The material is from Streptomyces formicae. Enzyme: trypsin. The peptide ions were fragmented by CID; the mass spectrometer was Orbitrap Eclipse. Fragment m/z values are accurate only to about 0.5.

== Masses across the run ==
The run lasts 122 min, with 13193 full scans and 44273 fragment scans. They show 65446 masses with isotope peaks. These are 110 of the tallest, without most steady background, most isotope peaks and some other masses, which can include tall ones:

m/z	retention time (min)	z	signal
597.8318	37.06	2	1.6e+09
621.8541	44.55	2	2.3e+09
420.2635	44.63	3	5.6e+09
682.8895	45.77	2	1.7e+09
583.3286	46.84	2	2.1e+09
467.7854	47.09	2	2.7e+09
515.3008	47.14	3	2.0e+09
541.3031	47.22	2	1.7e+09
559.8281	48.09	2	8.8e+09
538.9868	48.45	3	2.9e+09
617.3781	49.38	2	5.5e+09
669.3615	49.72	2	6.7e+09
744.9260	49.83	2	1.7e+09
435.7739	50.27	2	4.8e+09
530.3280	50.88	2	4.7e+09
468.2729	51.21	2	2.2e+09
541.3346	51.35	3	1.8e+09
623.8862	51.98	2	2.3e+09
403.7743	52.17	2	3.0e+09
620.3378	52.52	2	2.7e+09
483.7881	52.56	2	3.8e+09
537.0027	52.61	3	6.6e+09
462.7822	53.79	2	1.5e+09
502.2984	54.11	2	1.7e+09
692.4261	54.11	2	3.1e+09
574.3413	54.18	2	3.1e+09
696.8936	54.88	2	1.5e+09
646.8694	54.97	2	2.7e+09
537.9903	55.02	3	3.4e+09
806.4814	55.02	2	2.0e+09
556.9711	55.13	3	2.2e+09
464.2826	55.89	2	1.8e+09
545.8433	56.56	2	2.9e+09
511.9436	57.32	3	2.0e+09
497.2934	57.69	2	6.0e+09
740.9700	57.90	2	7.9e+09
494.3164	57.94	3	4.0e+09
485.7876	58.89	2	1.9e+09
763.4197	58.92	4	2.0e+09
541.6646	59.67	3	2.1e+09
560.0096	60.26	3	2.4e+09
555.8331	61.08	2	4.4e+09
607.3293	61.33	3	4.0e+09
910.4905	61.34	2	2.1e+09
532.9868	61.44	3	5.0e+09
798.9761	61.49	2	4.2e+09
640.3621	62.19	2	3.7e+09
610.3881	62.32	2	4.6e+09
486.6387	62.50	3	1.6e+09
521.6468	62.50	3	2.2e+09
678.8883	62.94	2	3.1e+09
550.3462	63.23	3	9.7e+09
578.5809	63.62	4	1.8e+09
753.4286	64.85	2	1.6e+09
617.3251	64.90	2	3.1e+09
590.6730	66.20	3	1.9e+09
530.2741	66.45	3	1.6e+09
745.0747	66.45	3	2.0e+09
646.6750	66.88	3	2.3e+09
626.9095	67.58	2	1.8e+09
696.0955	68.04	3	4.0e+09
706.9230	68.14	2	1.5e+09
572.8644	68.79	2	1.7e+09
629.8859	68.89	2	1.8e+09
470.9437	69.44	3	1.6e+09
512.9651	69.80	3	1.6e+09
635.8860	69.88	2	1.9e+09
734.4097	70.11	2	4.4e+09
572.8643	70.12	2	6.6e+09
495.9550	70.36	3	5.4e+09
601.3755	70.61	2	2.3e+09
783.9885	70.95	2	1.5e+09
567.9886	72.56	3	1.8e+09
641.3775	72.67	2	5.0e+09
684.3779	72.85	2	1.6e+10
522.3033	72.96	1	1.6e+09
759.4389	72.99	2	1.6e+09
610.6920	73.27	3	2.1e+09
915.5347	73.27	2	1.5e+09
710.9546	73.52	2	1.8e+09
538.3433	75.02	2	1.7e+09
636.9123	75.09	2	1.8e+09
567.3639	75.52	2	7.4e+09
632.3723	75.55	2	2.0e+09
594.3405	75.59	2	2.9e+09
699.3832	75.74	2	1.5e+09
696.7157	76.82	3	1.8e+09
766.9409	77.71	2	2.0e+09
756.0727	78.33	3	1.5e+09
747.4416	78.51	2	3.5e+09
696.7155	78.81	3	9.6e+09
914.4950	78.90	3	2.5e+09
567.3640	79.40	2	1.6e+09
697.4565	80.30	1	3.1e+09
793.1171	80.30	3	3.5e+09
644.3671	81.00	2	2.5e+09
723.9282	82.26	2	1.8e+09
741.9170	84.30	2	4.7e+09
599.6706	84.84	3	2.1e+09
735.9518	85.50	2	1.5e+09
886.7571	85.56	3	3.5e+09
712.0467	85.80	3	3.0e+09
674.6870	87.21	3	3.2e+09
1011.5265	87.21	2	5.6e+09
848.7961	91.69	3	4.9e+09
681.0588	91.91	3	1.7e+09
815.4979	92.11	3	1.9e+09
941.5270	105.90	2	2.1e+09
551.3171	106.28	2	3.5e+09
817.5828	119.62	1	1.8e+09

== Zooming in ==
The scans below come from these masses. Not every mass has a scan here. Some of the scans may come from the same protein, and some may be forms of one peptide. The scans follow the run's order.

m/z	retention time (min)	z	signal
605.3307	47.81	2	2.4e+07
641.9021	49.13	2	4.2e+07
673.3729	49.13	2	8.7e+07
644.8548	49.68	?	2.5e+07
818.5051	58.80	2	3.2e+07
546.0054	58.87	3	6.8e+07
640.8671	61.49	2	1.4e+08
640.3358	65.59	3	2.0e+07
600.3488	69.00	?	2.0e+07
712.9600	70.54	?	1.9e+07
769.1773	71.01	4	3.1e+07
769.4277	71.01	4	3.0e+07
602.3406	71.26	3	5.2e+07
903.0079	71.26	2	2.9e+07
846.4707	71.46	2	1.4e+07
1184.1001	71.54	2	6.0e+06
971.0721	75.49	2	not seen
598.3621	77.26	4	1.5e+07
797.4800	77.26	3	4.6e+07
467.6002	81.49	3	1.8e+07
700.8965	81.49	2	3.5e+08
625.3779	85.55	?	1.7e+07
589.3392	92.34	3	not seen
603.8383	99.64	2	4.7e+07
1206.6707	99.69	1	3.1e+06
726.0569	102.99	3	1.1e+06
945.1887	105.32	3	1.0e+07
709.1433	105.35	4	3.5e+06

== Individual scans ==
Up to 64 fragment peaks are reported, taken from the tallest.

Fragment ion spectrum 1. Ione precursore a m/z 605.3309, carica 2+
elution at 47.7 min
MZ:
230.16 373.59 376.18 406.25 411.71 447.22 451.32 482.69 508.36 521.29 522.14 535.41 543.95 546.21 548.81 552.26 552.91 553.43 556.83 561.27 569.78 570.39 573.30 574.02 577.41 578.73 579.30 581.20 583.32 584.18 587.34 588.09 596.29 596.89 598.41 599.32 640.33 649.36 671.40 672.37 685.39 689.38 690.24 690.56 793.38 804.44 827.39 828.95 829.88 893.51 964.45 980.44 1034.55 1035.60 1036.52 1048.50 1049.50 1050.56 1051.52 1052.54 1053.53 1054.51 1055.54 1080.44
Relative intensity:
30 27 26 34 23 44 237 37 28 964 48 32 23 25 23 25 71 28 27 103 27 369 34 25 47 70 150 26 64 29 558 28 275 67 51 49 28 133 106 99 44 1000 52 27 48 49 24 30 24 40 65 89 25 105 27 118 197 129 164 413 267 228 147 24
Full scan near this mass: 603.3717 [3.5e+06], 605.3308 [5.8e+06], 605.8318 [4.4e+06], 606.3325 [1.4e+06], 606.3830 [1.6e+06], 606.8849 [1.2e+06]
Sequence: (+304.21)-TDQPFAAR (prob. 0.99)
Matched peaks: {"y5": 561.27, "y6 +Q": 689.38, "y7 +D": 804.44, "b1 +(+304.21)-T": 406.25, "b2 +D": 521.29, "b3 +Q": 649.36, "b5 +PF": 893.51, "b6 +A": 964.45, "b7 +A": 1035.60, "y4-NH3": 447.22, "y6-H2O": 671.40, "precursor-H2O++": 596.29, "b2 iso1": 522.14, "y6 iso1": 690.24, "b7 iso1": 1036.52}

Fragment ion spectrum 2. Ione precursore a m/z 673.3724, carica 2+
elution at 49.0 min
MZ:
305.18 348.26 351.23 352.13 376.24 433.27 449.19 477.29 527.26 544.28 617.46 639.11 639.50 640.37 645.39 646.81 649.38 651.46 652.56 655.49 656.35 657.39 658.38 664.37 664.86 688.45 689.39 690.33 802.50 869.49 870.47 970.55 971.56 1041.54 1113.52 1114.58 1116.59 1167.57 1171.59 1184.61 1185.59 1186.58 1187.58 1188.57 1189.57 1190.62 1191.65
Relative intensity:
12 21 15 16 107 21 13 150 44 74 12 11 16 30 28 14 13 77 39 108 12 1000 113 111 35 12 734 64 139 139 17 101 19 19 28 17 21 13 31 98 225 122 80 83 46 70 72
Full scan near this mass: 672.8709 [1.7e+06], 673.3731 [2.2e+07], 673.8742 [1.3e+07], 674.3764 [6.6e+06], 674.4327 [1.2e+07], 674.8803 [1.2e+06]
Sequence: (+304.21)-ATPDLPGSQR (prob. 0.99)
Matched peaks: {"y5": 544.28, "y6 +L": 657.39, "y8 +PD": 869.49, "y9 +T": 970.55, "b1 +(+304.21)-A": 376.24, "b2 +T": 477.29, "b4 +PD": 689.39, "b5 +L": 802.50, "b9": 1171.59, "y5-NH3": 527.26, "y6-NH3": 640.37, "a1": 348.26, "precursor-H2O++": 664.37, "y6 iso1": 658.38, "b4 iso1": 690.33, "y8 iso1": 870.47, "y9 iso1": 971.56}

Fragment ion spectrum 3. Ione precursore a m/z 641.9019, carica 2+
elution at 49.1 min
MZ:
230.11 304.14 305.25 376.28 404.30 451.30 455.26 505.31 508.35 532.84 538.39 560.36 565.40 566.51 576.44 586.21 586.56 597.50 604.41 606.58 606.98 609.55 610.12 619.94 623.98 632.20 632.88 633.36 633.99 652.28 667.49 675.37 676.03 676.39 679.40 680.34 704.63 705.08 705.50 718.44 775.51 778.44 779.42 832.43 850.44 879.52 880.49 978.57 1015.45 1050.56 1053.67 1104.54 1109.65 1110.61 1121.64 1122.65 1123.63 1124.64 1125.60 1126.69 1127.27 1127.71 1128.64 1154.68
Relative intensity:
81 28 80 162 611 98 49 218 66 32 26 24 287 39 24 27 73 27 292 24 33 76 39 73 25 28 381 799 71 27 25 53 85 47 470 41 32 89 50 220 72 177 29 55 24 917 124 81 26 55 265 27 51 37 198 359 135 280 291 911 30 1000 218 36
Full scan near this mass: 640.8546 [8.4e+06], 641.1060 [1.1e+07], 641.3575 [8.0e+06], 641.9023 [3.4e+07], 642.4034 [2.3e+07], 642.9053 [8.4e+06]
Sequence: (+304.21)-VTVNGGK(+304.21) (prob. 0.99)
Matched peaks: {"y1 +K(+304.21)": 451.30, "y2 +G": 508.35, "y3 +G": 565.40, "y4 +N": 679.40, "y5 +V": 778.44, "y6 +T": 879.52, "b1 +(+304.21)-V": 404.30, "b2 +T": 505.31, "b3 +V": 604.41, "b4 +N": 718.44, "b5 +G": 775.51, "b6 +G": 832.43, "a1": 376.28, "a3": 576.44, "precursor-H2O++": 633.36, "y3 iso1": 566.51, "y4 iso1": 680.34, "y5 iso1": 779.42, "y6 iso1": 880.49}

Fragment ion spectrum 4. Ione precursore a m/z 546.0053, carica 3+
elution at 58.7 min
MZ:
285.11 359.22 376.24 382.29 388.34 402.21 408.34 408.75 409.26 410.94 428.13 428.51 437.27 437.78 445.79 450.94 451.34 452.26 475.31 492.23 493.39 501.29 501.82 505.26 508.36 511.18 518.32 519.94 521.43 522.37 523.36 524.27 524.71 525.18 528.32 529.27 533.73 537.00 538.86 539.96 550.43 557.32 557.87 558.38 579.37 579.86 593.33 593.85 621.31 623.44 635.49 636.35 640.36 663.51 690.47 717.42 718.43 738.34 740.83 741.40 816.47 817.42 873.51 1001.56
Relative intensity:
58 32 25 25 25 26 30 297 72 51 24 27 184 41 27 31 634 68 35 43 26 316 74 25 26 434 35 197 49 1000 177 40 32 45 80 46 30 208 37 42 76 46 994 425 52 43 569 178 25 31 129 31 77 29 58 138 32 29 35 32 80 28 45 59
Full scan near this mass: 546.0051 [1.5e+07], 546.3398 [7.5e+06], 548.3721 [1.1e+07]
Sequence: (+304.21)-AVGGQVGQIAK(+304.21) (prob. 0.99)
Matched peaks: {"y1 +K(+304.21)": 451.34, "y2 +A": 522.37, "y3 +I": 635.49, "y5++ +GQ": 410.94, "b1 +(+304.21)-A": 376.24, "b2 +V": 475.31, "b5 +GGQ": 717.42, "b5++": 359.22, "b6 +V": 816.47, "b6++": 408.75, "b7 +G": 873.51, "b7++": 437.27, "b8 +Q": 1001.56, "b8++": 501.29, "b9++ +I": 557.87, "b10++ +A": 593.33, "y1 iso1": 452.26, "y2 iso1": 523.36, "y3 iso1": 636.35, "b5 iso1": 718.43, "b6 iso1": 817.42}

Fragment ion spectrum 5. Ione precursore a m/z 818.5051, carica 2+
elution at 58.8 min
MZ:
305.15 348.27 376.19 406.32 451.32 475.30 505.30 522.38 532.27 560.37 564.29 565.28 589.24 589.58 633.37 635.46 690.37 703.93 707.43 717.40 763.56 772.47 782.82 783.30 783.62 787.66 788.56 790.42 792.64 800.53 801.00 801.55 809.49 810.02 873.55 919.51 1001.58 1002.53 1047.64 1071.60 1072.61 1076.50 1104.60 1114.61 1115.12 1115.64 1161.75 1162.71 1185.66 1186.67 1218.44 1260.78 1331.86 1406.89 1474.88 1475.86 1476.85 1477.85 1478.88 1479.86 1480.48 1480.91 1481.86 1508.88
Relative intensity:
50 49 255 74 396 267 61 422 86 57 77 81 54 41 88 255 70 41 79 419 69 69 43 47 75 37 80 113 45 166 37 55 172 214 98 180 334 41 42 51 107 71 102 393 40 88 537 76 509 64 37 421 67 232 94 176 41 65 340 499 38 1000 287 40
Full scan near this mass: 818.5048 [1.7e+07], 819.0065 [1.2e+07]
Same neutral mass as scan 4, at another charge and at about the same time. Recurring here: scan 4's b1, b2, b5, b7, b8, y1, y2 and y3.
Sequence: (+304.21)-AVGGQVGQIAK(+304.21) (prob. 0.99)
Matched peaks: {"y1 +K(+304.21)": 451.32, "y2 +A": 522.38, "y3 +I": 635.46, "y4 +Q": 763.56, "y6 +VG": 919.51, "y7 +Q": 1047.64, "y8 +G": 1104.60, "y9 +G": 1161.75, "y10 +V": 1260.78, "b1 +(+304.21)-A": 376.19, "b2 +V": 475.30, "b3 +G": 532.27, "b4 +G": 589.24, "b5 +Q": 717.40, "b7 +VG": 873.55, "b8 +Q": 1001.58, "b9 +I": 1114.61, "b10 +A": 1185.66, "y2-NH3": 505.30, "a1": 348.27, "a6": 788.56, "precursor-H2O++": 809.49, "b8 iso1": 1002.53, "y9 iso1": 1162.71, "b10 iso1": 1186.67}

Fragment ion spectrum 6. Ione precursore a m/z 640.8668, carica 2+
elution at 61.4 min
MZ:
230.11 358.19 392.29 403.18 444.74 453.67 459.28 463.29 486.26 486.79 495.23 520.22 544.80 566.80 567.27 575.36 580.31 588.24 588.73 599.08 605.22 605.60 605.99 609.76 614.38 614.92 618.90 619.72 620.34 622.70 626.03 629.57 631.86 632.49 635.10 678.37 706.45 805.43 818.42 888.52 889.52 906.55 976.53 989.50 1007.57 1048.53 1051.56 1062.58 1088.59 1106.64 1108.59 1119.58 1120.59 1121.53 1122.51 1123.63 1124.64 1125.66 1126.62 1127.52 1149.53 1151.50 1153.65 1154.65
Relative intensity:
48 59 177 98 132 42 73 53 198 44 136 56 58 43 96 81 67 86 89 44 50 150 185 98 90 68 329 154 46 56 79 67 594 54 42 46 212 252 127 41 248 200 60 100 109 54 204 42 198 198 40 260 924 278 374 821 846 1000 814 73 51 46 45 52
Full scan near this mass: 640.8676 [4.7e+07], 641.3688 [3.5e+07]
Sequence: (+304.21)-SAGWVTTVR (prob. 0.99)
Matched peaks: {"y5": 575.36, "y7 +GW": 818.42, "y8 +A": 889.52, "b1 +(+304.21)-S": 392.29, "b2 +A": 463.29, "b3 +G": 520.22, "b4 +W": 706.45, "b5 +V": 805.43, "b6 +T": 906.55, "b7 +T": 1007.57, "b8 +V": 1106.64, "y3-NH3": 358.19, "y4-NH3": 459.28, "b6-H2O": 888.52, "b7-H2O": 989.50, "b8-H2O": 1088.59, "a4": 678.37, "precursor-H2O++": 631.86}

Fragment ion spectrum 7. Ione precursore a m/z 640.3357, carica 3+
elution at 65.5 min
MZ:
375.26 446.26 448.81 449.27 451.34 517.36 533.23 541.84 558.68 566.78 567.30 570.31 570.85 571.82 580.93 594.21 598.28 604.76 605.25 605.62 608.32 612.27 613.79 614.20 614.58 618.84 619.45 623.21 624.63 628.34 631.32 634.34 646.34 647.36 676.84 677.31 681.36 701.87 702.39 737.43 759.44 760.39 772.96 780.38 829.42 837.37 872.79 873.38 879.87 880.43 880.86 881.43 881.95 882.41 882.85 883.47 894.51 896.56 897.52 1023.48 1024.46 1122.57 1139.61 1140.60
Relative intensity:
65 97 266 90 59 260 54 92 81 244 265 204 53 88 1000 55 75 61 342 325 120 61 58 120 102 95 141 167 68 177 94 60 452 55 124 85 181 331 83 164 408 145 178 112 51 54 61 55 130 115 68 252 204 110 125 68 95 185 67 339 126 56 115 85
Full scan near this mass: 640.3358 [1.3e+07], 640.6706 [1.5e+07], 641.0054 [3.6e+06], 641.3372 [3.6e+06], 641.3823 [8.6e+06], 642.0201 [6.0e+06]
Sequence: (+304.21)-FDNVGGEHLEAAISR (prob. 0.99)
Matched peaks: {"y3 +ISR": 375.26, "y4 +A": 446.26, "y5 +A": 517.36, "y6 +E": 646.34, "y7 +L": 759.44, "y8 +H": 896.56, "y8++": 448.81, "y10++ +GE": 541.84, "y11 +G": 1139.61, "y11++": 570.31, "y13++ +NV": 676.84, "b2 +(+304.21)-FD": 567.30, "b3 +N": 681.36, "b4 +V": 780.38, "b5 +G": 837.37, "b6 +G": 894.51, "b7 +E": 1023.48, "b8++ +H": 580.93, "b10++ +LE": 701.87, "b11++ +A": 737.43, "b12++ +A": 772.96, "b13++ +I": 829.42, "y11-NH3": 1122.57, "b8-H2O++": 571.82, "y6-H2O or b9-H2O++": 628.34, "precursor-H2O+++": 634.34, "y6 iso1": 647.36, "y7 iso1": 760.39, "y8 iso1": 897.52, "b7 iso1": 1024.46, "y11 iso1": 1140.60}

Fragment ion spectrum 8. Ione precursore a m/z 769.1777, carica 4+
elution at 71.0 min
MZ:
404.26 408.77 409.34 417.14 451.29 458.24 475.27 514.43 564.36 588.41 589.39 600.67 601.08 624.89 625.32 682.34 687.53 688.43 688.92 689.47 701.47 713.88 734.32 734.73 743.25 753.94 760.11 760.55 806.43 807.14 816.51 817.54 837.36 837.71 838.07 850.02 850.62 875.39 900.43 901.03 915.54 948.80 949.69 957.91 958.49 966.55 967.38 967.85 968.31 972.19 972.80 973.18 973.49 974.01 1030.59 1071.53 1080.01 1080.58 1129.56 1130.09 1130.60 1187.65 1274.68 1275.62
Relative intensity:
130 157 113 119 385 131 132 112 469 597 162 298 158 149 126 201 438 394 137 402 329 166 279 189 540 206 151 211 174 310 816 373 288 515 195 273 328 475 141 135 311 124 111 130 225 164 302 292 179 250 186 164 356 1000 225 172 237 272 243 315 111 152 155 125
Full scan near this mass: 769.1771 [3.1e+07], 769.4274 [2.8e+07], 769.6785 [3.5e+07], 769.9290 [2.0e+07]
Sequence: (+304.21)-VAIVEVDEDTSAYEK(+304.21)N(+0.98)HIK(+304.21) (prob. 0.65)
Matched peaks: {"y1 +K(+304.21)": 451.29, "y2 +I": 564.36, "y3 +H": 701.47, "y5++ +K(+304.21)N(+0.98)": 624.89, "y6++ +E": 689.47, "y8++ +AY": 806.43, "y9++ +S": 850.02, "y10++ +T": 900.43, "y11++ +D": 958.49, "y12+++ +E": 682.34, "y13++ +D": 1080.01, "b1 +(+304.21)-V": 404.26, "b2 +A": 475.27, "b3 +I": 588.41, "b4 +V": 687.53, "b6 +EV": 915.54, "b7 +D": 1030.59, "b9 +ED": 1274.68, "b17+++": 837.71, "b18+++ +I": 875.39, "y4++ or b5++": 408.77, "y4 or b5": 816.51, "y14++ or b15++": 1129.56, "b3 iso1": 589.39, "b9 iso1": 1275.62}

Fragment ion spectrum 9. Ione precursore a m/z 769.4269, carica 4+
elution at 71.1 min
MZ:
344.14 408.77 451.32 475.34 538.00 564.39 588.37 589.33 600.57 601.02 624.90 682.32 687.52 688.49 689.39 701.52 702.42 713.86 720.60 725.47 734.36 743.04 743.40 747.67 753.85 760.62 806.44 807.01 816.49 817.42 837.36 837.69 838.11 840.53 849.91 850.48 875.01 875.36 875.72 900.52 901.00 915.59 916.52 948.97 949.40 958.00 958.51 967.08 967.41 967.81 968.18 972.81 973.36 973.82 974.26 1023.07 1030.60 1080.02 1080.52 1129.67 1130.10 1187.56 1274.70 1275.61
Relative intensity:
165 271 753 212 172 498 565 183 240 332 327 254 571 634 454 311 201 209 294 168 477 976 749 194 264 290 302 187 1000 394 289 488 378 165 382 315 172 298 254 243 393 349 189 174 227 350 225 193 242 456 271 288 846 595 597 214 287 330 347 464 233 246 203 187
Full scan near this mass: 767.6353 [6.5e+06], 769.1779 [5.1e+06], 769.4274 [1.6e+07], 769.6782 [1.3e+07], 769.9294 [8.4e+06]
Sequence: (+304.21)-VAIVEVDEDTSAYEK(+304.21)N(+0.98)HIK(+304.21) picked at isotope +1 (prob. 0.90)
Matched peaks: {"y1 +K(+304.21)": 451.32, "y2 +I": 564.39, "y3 +H": 701.52, "y5++ +K(+304.21)N(+0.98)": 624.90, "y8++ +AYE": 806.44, "y9++ +S": 849.91, "y10++ +T": 901.00, "y10+++": 601.02, "y11++ +D": 958.00, "y12+++ +E": 682.32, "y13++ +D": 1080.52, "y13+++": 720.60, "b2 +(+304.21)-VA": 475.34, "b3 +I": 588.37, "b4 +V": 687.52, "b6 +EV": 915.59, "b7 +D": 1030.60, "b9 +ED": 1274.70, "b10++ +T": 688.49, "b16++": 1187.56, "b17+++ +H": 837.69, "b18+++ +I": 875.36, "y11-H2O++": 948.97, "y4++ or b5++": 408.77, "y4 or b5": 816.49, "y14++ or b15++": 1129.67, "b3 iso1": 589.33, "b6 iso1": 916.52, "b9 iso1": 1275.61}

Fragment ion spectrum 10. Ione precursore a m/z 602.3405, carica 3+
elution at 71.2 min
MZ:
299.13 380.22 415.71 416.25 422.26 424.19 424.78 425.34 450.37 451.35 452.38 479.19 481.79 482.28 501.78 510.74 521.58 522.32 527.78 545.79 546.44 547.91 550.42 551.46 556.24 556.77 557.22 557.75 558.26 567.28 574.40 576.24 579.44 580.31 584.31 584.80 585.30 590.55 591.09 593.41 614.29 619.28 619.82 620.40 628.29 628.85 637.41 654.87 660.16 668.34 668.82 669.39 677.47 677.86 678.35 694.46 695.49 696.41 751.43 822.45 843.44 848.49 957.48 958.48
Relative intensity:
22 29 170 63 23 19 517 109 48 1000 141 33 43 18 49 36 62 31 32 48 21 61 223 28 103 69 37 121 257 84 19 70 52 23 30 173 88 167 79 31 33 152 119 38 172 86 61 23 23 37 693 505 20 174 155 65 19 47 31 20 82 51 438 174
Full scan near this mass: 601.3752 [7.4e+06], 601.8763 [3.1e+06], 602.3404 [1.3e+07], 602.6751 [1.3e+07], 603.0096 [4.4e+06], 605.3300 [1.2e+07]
Sequence: (+304.21)-VEYFNPGGSVK(+304.21) (prob. 0.98)
Matched peaks: {"y1 +K(+304.21)": 451.35, "y2 +V": 550.42, "y3 +S": 637.41, "y4 +G": 694.46, "y5 +G": 751.43, "y6 +P": 848.49, "y6++": 424.78, "y7++ +N": 481.79, "b3 +(+304.21)-VEY": 696.41, "b4 +F": 843.44, "b5 +N": 957.48, "b7++ +PG": 556.24, "b8++ +G": 584.80, "b10++ +SV": 677.86, "b10-H2O++": 668.82, "a3": 668.34, "b9-H2O++ or y3-H2O": 619.28, "y1 iso1": 452.38, "y2 iso1": 551.46, "y4 iso1": 695.49, "b5 iso1": 958.48}

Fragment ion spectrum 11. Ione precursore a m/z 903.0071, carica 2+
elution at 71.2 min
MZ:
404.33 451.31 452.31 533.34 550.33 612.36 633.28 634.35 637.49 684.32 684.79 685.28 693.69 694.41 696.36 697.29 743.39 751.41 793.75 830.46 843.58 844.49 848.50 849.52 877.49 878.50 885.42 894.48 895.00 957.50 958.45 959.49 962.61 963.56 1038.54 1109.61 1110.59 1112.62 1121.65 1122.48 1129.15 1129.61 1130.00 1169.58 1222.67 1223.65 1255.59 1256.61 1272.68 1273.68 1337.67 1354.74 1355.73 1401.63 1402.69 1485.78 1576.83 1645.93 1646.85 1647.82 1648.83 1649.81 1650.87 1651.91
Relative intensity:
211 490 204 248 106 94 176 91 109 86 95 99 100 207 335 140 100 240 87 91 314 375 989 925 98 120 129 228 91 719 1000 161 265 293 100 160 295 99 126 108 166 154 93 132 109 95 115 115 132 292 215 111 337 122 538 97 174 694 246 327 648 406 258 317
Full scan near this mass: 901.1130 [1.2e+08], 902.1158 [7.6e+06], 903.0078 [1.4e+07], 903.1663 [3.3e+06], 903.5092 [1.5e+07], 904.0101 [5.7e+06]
Same neutral mass as scan 10, in a different charge state and at about the same time. The peaks in common include that scan's b4, b5, y1, y2, y3, y4, y5 and y6.
Sequence: (+304.21)-VEYFNPGGSVK(+304.21) (prob. 0.99)
Matched peaks: {"y1 +K(+304.21)": 451.31, "y2 +V": 550.33, "y3 +S": 637.49, "y4 +G": 694.41, "y5 +G": 751.41, "y6 +P": 848.50, "y7 +N": 962.61, "y8 +F": 1109.61, "y9 +Y": 1272.68, "y10 +E": 1401.63, "b1 +(+304.21)-V": 404.33, "b2 +E": 533.34, "b3 +Y": 696.36, "b4 +F": 843.58, "b5 +N": 957.50, "b9": 1255.59, "b10 +V": 1354.74, "y6-H2O": 830.46, "b10-NH3": 1337.67, "y1 iso1": 452.31, "b3 iso1": 697.29}

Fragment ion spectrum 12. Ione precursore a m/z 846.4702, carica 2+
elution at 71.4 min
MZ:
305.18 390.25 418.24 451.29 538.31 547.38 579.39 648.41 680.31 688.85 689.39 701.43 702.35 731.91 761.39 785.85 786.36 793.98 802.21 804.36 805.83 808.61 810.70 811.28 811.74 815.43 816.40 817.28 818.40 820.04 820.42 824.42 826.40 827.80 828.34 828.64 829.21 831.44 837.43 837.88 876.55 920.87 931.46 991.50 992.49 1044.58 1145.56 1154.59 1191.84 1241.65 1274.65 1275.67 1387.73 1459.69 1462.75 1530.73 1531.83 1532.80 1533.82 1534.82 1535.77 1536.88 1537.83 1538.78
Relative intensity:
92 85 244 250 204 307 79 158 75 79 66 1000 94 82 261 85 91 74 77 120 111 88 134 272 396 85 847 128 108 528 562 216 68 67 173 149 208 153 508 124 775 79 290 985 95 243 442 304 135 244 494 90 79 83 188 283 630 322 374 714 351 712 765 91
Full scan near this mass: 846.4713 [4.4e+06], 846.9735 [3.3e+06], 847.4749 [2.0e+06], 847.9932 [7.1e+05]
Sequence: (+304.21)-LETLDDYSK(+304.21) (prob. 0.99)
Matched peaks: {"y1 +K(+304.21)": 451.29, "y2 +S": 538.31, "y3 +Y": 701.43, "y4 +D": 816.40, "y5 +D": 931.46, "y6 +L": 1044.58, "y7 +T": 1145.56, "y8 +E": 1274.65, "b1 +(+304.21)-L": 418.24, "b2 +E": 547.38, "b3 +T": 648.41, "b4 +L": 761.39, "b5 +D": 876.55, "b6 +D": 991.50, "b7 +Y": 1154.59, "b8 +S": 1241.65, "a1": 390.25, "precursor-H2O++": 837.43, "y3 iso1": 702.35, "y4 iso1": 817.28, "b6 iso1": 992.49, "y8 iso1": 1275.67}

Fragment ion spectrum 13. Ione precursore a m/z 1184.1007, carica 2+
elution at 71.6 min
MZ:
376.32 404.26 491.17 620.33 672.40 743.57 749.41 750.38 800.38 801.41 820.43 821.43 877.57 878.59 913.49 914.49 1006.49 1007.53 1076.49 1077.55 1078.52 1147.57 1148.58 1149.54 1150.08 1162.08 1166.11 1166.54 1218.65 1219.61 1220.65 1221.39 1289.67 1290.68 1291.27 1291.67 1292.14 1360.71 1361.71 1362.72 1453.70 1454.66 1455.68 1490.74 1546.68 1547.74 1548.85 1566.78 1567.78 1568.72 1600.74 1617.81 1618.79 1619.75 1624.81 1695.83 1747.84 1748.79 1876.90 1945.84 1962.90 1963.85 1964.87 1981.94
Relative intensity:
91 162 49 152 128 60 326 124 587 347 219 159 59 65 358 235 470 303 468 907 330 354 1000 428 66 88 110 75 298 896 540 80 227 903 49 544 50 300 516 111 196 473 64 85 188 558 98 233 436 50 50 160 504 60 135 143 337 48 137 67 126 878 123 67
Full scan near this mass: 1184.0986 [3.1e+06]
Sequence: none found

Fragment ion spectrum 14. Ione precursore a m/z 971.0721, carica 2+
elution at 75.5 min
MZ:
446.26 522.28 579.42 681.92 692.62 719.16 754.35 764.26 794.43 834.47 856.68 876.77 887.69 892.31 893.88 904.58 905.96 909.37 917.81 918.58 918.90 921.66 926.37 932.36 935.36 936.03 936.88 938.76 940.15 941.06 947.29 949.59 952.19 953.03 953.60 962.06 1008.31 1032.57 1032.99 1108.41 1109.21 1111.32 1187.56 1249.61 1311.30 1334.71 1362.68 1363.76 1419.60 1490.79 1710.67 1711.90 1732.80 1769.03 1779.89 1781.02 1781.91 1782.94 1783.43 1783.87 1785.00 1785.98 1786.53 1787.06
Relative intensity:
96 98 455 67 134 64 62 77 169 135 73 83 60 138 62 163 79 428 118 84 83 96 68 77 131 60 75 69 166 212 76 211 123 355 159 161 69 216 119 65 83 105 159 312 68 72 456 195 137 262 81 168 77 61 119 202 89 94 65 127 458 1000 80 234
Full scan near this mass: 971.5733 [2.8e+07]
Sequence: (+304.21)-AFRDDVVAAIGAK(+304.21) (prob. 0.99)
Matched peaks: {"y2 +AK(+304.21)": 522.28, "y3 +G": 579.42, "y6 +AAI": 834.47, "y8 +VV": 1032.57, "b4": 794.43, "b5 +D": 909.37, "b9": 1249.61, "b10 +I": 1362.68, "b10++": 681.92, "b11 +G": 1419.60, "b12 +A": 1490.79, "b5-NH3": 892.31, "a10": 1334.71, "precursor-H2O++": 962.06, "b10 iso1": 1363.76}

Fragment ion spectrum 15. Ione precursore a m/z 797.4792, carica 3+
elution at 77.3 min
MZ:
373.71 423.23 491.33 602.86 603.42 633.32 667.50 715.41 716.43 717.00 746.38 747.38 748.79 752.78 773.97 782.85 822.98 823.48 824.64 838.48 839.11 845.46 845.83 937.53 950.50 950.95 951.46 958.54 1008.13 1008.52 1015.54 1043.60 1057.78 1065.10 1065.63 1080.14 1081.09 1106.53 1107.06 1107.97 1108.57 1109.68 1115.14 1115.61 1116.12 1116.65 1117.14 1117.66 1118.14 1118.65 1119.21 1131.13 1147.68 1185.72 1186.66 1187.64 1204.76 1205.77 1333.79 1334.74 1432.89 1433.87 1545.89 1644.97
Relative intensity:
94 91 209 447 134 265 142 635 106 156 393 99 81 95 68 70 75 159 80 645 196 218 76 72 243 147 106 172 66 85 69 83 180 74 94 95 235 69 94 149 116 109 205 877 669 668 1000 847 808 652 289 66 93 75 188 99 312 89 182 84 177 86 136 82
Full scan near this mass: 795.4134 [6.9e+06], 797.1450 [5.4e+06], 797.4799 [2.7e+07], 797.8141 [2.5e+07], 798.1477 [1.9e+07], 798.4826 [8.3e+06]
Sequence: (+304.21)-ADAAIVLVEGK(+304.21)PTGVVSR (prob. 0.99)
Matched peaks: {"y7": 715.41, "y8 +K(+304.21)": 1147.68, "y9 +G": 1204.76, "y9++": 602.86, "y10 +E": 1333.79, "y10++": 667.50, "y11 +V": 1432.89, "y11++": 717.00, "y12 +L": 1545.89, "y13 +V": 1644.97, "y13++": 823.48, "y16++ +AAI": 950.50, "y17++ +D": 1008.52, "b2 +(+304.21)-AD": 491.33, "b4 +AA": 633.32, "b5 +I": 746.38, "b5++": 373.71, "b6 +V": 845.46, "b6++": 423.23, "b7 +L": 958.54, "b8 +V": 1057.78, "b9 +E": 1186.66, "b11++ +GK(+304.21)": 838.48, "b13++ +PT": 937.53, "b15++ +GV": 1015.54, "b16++ +V": 1065.63, "b17++ +S": 1108.57, "y7 iso1": 716.43, "b5 iso1": 747.38, "b9 iso1": 1187.64, "y9 iso1": 1205.77, "y10 iso1": 1334.74, "y11 iso1": 1433.87}

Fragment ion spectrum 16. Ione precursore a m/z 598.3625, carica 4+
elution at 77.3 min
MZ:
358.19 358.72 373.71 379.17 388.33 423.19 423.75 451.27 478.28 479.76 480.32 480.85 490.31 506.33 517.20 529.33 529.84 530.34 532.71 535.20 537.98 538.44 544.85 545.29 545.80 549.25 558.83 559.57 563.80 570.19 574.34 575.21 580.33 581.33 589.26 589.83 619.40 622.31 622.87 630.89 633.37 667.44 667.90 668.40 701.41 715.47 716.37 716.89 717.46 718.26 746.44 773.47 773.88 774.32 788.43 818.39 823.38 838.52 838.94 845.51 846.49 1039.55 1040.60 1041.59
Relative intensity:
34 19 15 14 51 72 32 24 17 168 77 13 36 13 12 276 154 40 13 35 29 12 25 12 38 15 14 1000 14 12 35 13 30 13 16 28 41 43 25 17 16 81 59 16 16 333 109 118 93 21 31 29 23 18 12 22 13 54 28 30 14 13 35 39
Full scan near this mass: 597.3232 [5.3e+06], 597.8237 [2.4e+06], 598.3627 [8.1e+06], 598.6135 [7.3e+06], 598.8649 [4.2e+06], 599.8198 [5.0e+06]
Same neutral mass as scan 15, in a different charge state and at about the same time. Recurring here: scan 15's b5, b6, b11++, y7, y10++ and y11++.
Sequence: (+304.21)-ADAAIVLVEGK(+304.21)PTGVVSR (prob. 0.90)
Matched peaks: {"y7": 715.47, "y10++ +EGK(+304.21)": 667.44, "y11++ +V": 716.89, "y12++ +L": 773.47, "b5": 746.44, "b6 +V": 845.51, "b7++ +L": 479.76, "b8++ +V": 529.33, "b11++ +EGK(+304.21)": 838.52, "y7 iso1": 716.37, "b6 iso1": 846.49}

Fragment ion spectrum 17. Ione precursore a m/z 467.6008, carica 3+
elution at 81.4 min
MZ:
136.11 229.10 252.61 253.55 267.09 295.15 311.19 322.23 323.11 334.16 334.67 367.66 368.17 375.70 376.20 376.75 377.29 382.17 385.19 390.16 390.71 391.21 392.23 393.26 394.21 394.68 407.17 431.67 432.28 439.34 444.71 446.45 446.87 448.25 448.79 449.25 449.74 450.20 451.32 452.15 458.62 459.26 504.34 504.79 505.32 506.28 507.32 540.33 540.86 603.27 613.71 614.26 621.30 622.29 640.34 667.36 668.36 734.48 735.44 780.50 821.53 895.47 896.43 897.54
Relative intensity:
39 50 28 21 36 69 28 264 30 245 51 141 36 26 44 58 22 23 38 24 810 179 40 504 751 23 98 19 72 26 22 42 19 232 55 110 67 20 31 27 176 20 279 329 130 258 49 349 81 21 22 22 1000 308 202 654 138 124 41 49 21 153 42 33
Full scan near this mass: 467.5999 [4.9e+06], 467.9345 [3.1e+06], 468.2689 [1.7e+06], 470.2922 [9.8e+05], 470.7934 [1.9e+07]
Sequence: (+304.21)-AQYLDIAFR (prob. 0.99)
Matched peaks: {"y2 +FR": 322.23, "y3 +A": 393.26, "y4 +I": 506.28, "y5 +D": 621.30, "y5++": 311.19, "y6 +L": 734.48, "y6++": 367.66, "b2 +(+304.21)-AQ": 504.34, "b3 +Y": 667.36, "b4 +L": 780.50, "b4++": 390.71, "b5 +D": 895.47, "b5++": 448.25, "b6++ +I": 504.79, "b7++ +A": 540.33, "Y immonium": 136.11, "y4 iso1": 507.32, "y5 iso1": 622.29, "b3 iso1": 668.36, "y6 iso1": 735.44, "b5 iso1": 896.43}

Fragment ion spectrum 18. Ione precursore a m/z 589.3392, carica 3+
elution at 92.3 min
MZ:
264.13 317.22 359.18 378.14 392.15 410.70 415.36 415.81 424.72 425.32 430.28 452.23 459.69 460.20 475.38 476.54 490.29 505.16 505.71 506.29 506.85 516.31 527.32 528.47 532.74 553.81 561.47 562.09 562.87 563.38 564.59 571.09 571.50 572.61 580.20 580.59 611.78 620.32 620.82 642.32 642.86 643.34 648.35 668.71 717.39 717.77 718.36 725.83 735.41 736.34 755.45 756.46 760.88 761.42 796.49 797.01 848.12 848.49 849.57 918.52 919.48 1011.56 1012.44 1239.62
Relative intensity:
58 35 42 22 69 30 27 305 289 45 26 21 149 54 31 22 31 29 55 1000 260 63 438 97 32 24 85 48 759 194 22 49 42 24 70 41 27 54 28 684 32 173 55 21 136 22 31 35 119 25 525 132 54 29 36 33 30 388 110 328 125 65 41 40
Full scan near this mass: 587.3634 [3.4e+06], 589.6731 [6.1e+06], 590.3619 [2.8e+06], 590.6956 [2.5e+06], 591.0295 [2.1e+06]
Sequence: (+304.21)-TLESLYLDPLAAR (prob. 0.99)
Matched peaks: {"y3 +AAR": 317.22, "y4 +L": 430.28, "y5 +P": 527.32, "y5++": 264.13, "y6 +D": 642.32, "y7 +L": 755.45, "y8 +Y": 918.52, "y8++": 459.69, "y9++ +L": 516.31, "b3 +(+304.21)-TLE": 648.35, "b4 +S": 735.41, "b5 +L": 848.49, "b5++": 424.72, "b6 +Y": 1011.56, "b6++": 506.29, "b7++ +L": 562.87, "b8 +D": 1239.62, "b11++ +PLA": 760.88, "b12++ +A": 796.49, "b4-H2O": 717.39, "b7-H2O++": 553.81, "y5 iso1": 528.47, "b4 iso1": 736.34, "y7 iso1": 756.46, "b5 iso1": 849.57, "y8 iso1": 919.48, "b6 iso1": 1012.44}

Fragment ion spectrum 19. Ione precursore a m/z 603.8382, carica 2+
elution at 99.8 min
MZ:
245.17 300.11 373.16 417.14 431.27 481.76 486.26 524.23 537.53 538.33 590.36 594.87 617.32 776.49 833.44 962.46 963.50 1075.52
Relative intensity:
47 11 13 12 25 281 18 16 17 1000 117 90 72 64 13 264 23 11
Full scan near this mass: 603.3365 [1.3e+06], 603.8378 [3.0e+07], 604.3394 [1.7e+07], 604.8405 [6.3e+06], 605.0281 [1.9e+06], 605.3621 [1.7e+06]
Sequence: (+304.21)-DAVWGELL (prob. 0.99)
Matched peaks: {"y2 +LL": 245.17, "y4 +GE": 431.27, "y5 +W": 617.32, "b3 +(+304.21)-DAV": 590.36, "b4 +W": 776.49, "b5 +G": 833.44, "b6 +E": 962.46, "b7 +L": 1075.52, "precursor-H2O++": 594.87, "b6 iso1": 963.50}

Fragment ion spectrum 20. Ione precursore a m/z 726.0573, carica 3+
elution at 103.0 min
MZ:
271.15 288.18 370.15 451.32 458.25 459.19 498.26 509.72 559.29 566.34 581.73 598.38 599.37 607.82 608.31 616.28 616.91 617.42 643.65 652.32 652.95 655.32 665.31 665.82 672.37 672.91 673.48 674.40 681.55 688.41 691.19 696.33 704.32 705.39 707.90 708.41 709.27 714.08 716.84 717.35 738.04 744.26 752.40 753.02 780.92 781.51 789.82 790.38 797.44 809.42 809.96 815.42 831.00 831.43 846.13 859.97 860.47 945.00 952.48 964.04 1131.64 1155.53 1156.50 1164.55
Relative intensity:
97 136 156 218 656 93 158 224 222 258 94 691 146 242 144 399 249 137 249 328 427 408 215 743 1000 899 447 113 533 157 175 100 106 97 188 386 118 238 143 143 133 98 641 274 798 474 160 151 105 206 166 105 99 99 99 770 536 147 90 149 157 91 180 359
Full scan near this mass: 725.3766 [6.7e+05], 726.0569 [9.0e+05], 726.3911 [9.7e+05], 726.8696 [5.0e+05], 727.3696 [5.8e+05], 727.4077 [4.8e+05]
Sequence: (+304.21)-GVPFLEALTEAAGGTPEGR (prob. 0.99)
Matched peaks: {"y4": 458.25, "y5 +T": 559.29, "y6 +G": 616.28, "y8 +AG": 744.26, "y9 +A": 815.42, "b8": 1131.64, "b9++ +T": 616.91, "b10++ +E": 681.55, "b11++ +A": 716.84, "b12++ +A": 752.40, "b13++ +G": 780.92, "b14++ +G": 809.42, "b15++ +T": 859.97, "b10-H2O++": 672.37, "b11-H2O++": 707.90, "b17-H2O++": 964.04, "y4 iso1": 459.19}

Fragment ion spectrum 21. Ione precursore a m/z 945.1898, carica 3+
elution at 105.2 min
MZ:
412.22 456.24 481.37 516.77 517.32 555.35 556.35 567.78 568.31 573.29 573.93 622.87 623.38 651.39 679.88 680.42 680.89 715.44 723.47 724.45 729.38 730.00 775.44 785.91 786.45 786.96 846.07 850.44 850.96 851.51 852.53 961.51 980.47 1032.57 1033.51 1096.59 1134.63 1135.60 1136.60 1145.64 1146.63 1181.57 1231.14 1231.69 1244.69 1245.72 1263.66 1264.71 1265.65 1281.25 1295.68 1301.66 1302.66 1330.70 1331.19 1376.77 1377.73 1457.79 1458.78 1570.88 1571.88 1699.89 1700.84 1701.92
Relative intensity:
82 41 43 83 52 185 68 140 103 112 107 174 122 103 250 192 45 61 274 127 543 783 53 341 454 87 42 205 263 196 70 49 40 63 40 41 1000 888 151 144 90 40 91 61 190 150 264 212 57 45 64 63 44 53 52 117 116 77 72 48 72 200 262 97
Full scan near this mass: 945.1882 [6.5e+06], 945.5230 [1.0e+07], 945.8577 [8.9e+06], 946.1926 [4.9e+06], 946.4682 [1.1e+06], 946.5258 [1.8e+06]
Sequence: (+304.21)-ADNGLWAIVGGVLEPGEQPAPAIVR (prob. 0.99)
Matched peaks: {"y5": 555.35, "y7 +PA": 723.47, "y8 +Q": 851.51, "y9 +E": 980.47, "y11 +PG": 1134.63, "y11++": 567.78, "y12 +E": 1263.66, "y13 +L": 1376.77, "b5": 775.44, "b6 +W": 961.51, "b7 +A": 1032.57, "b7++": 516.77, "b8 +I": 1145.64, "b8++": 573.29, "b9 +V": 1244.69, "b9++": 622.87, "b10 +G": 1301.66, "b10++": 651.39, "b12 +GV": 1457.79, "b12++": 729.38, "b13 +L": 1570.88, "b13++": 785.91, "b14 +E": 1699.89, "b14++": 850.96, "y16-H2O": 1571.88, "y13-H2O++ or b11++": 679.88, "y5 iso1": 556.35, "y7 iso1": 724.45, "y8 iso1": 852.53, "b7 iso1": 1033.51, "y11 iso1": 1135.60, "b8 iso1": 1146.63, "b9 iso1": 1245.72, "y12 iso1": 1264.71, "b10 iso1": 1302.66, "y13 iso1": 1377.73, "b14 iso1": 1700.84}

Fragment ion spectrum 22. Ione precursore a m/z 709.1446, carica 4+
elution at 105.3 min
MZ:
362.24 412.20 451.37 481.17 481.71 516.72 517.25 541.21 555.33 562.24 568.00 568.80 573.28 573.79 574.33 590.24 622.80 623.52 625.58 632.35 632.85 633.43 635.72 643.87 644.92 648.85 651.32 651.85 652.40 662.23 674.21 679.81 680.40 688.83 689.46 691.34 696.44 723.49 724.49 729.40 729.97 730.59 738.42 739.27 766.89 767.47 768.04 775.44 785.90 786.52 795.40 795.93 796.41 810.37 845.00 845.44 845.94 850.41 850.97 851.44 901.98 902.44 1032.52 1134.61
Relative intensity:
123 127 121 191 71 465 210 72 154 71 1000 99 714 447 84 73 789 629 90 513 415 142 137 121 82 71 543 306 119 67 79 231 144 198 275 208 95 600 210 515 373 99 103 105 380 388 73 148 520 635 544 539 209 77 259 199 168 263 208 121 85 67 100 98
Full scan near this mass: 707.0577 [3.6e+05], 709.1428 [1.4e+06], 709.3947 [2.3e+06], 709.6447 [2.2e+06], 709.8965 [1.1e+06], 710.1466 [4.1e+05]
The same neutral mass as scan 21, at another charge and at about the same time. Recurring here: that scan's b5, b7, b12++, b13++, y5, y7, y11 and y11++.
Sequence: (+304.21)-ADNGLWAIVGGVLEPGEQPAPAIVR (prob. 0.99)
Matched peaks: {"y5": 555.33, "y7 +PA": 723.49, "y7++": 362.24, "y11": 1134.61, "y11++": 568.00, "y12++ +E": 632.35, "y13++ +L": 688.83, "y14++ +V": 738.42, "y15++ +G": 766.89, "y16++ +G": 795.40, "y17++ +V": 845.00, "y18++ +I": 901.98, "b4": 662.23, "b5 +L": 775.44, "b7 +WA": 1032.52, "b12++": 729.40, "b13++ +L": 785.90, "b14++ +E": 850.41, "y7 iso1": 724.49}

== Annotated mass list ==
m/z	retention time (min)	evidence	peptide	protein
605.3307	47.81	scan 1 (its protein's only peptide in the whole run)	(+304.21)-TDQPFAAR	Putative CONSERVED INTEGRAL MEMBRANE PROTEIN (A0A291QDY3) (rests on one peptide)
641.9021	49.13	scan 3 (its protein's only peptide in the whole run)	(+304.21)-VTVNGGK(+304.21)	Calcium-binding protein (A0A291QAC4) (rests on one peptide)
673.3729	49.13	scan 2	(+304.21)-ATPDLPGSQR	Altered inheritance of mitochondria protein 6 (A0A291Q2Q2)
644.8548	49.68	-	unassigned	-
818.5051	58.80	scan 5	(+304.21)-AVGGQVGQIAK(+304.21)	Oxidoreductase YncB (A0A291Q7N2)
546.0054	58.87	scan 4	(+304.21)-AVGGQVGQIAK(+304.21)	Oxidoreductase YncB (A0A291Q7N2)
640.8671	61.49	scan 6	(+304.21)-SAGWVTTVR	DUF6879 domain-containing protein (A0A291QEW5)
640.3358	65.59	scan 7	(+304.21)-FDNVGGEHLEAAISR	Oxidoreductase YncB (A0A291Q7N2)
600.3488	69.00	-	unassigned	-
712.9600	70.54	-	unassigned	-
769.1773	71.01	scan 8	(+304.21)-VAIVEVDEDTSAYEK(+304.21)N(+0.98)HIK(+304.21) (uncertain)	Sulfurtransferase (A0A291QBE7), if the peptide is right
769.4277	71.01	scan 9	(+304.21)-VAIVEVDEDTSAYEK(+304.21)N(+0.98)HIK(+304.21) picked at isotope +1	Sulfurtransferase (A0A291QBE7)
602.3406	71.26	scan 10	(+304.21)-VEYFNPGGSVK(+304.21)	Cystathionine beta-synthase (A0A291Q9Y4)
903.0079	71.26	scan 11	(+304.21)-VEYFNPGGSVK(+304.21)	Cystathionine beta-synthase (A0A291Q9Y4)
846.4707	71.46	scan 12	(+304.21)-LETLDDYSK(+304.21)	DUF6879 domain-containing protein (A0A291QEW5)
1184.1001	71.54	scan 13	unassigned	-
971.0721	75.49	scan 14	(+304.21)-AFRDDVVAAIGAK(+304.21)	Sulfurtransferase (A0A291QBE7)
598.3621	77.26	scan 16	(+304.21)-ADAAIVLVEGK(+304.21)PTGVVSR	Cystathionine beta-synthase (A0A291Q9Y4)
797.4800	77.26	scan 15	(+304.21)-ADAAIVLVEGK(+304.21)PTGVVSR	Cystathionine beta-synthase (A0A291Q9Y4)
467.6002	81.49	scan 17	(+304.21)-AQYLDIAFR	MutT/NUDIX family protein (A0A291Q2L6)
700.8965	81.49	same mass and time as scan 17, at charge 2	(+304.21)-AQYLDIAFR	MutT/NUDIX family protein (A0A291Q2L6)
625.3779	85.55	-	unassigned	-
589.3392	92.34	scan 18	(+304.21)-TLESLYLDPLAAR	Altered inheritance of mitochondria protein 6 (A0A291Q2Q2)
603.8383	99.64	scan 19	(+304.21)-DAVWGELL	Altered inheritance of mitochondria protein 6 (A0A291Q2Q2)
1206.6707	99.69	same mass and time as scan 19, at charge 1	(+304.21)-DAVWGELL	Altered inheritance of mitochondria protein 6 (A0A291Q2Q2)
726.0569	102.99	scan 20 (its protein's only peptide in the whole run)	(+304.21)-GVPFLEALTEAAGGTPEGR	Citrate lyase beta chain (A0A291Q7F7) (rests on one peptide)
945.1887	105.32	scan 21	(+304.21)-ADNGLWAIVGGVLEPGEQPAPAIVR	MutT/NUDIX family protein (A0A291Q2L6)
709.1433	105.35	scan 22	(+304.21)-ADNGLWAIVGGVLEPGEQPAPAIVR	MutT/NUDIX family protein (A0A291Q2L6)

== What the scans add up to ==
- Scans 2, 18 and 19: 3 peptides of Altered inheritance of mitochondria protein 6 (KY5_0770c, A0A291Q2Q2). These scans cover residues 92-104 and 247-264 of its 288 residues.
- Scans 4, 5 and 7: 2 peptides of Oxidoreductase YncB (KY5_2485c, A0A291Q7N2). These scans cover residues 165-175 and 229-243 of its 343 residues.
- Scans 6 and 12: 2 peptides of DUF6879 domain-containing protein (KY5_5006c, A0A291QEW5). These scans cover residues 22-30 and 52-60 of its 176 residues.
- Scans 9 and 14: 2 peptides of Sulfurtransferase (KY5_3789c, A0A291QBE7). These scans cover residues 22-40 and 148-160 of its 281 residues. Scan 8 may belong here too.
- Scans 10, 11, 15 and 16: 2 peptides of Cystathionine beta-synthase (KY5_3275c, A0A291Q9Y4). These scans cover residues 34-44 and 433-450 of its 463 residues.
- Scans 17, 21 and 22: 2 peptides of MutT/NUDIX family protein (KY5_0708, A0A291Q2L6). These scans cover residues 41-65 and 97-105 of its 158 residues.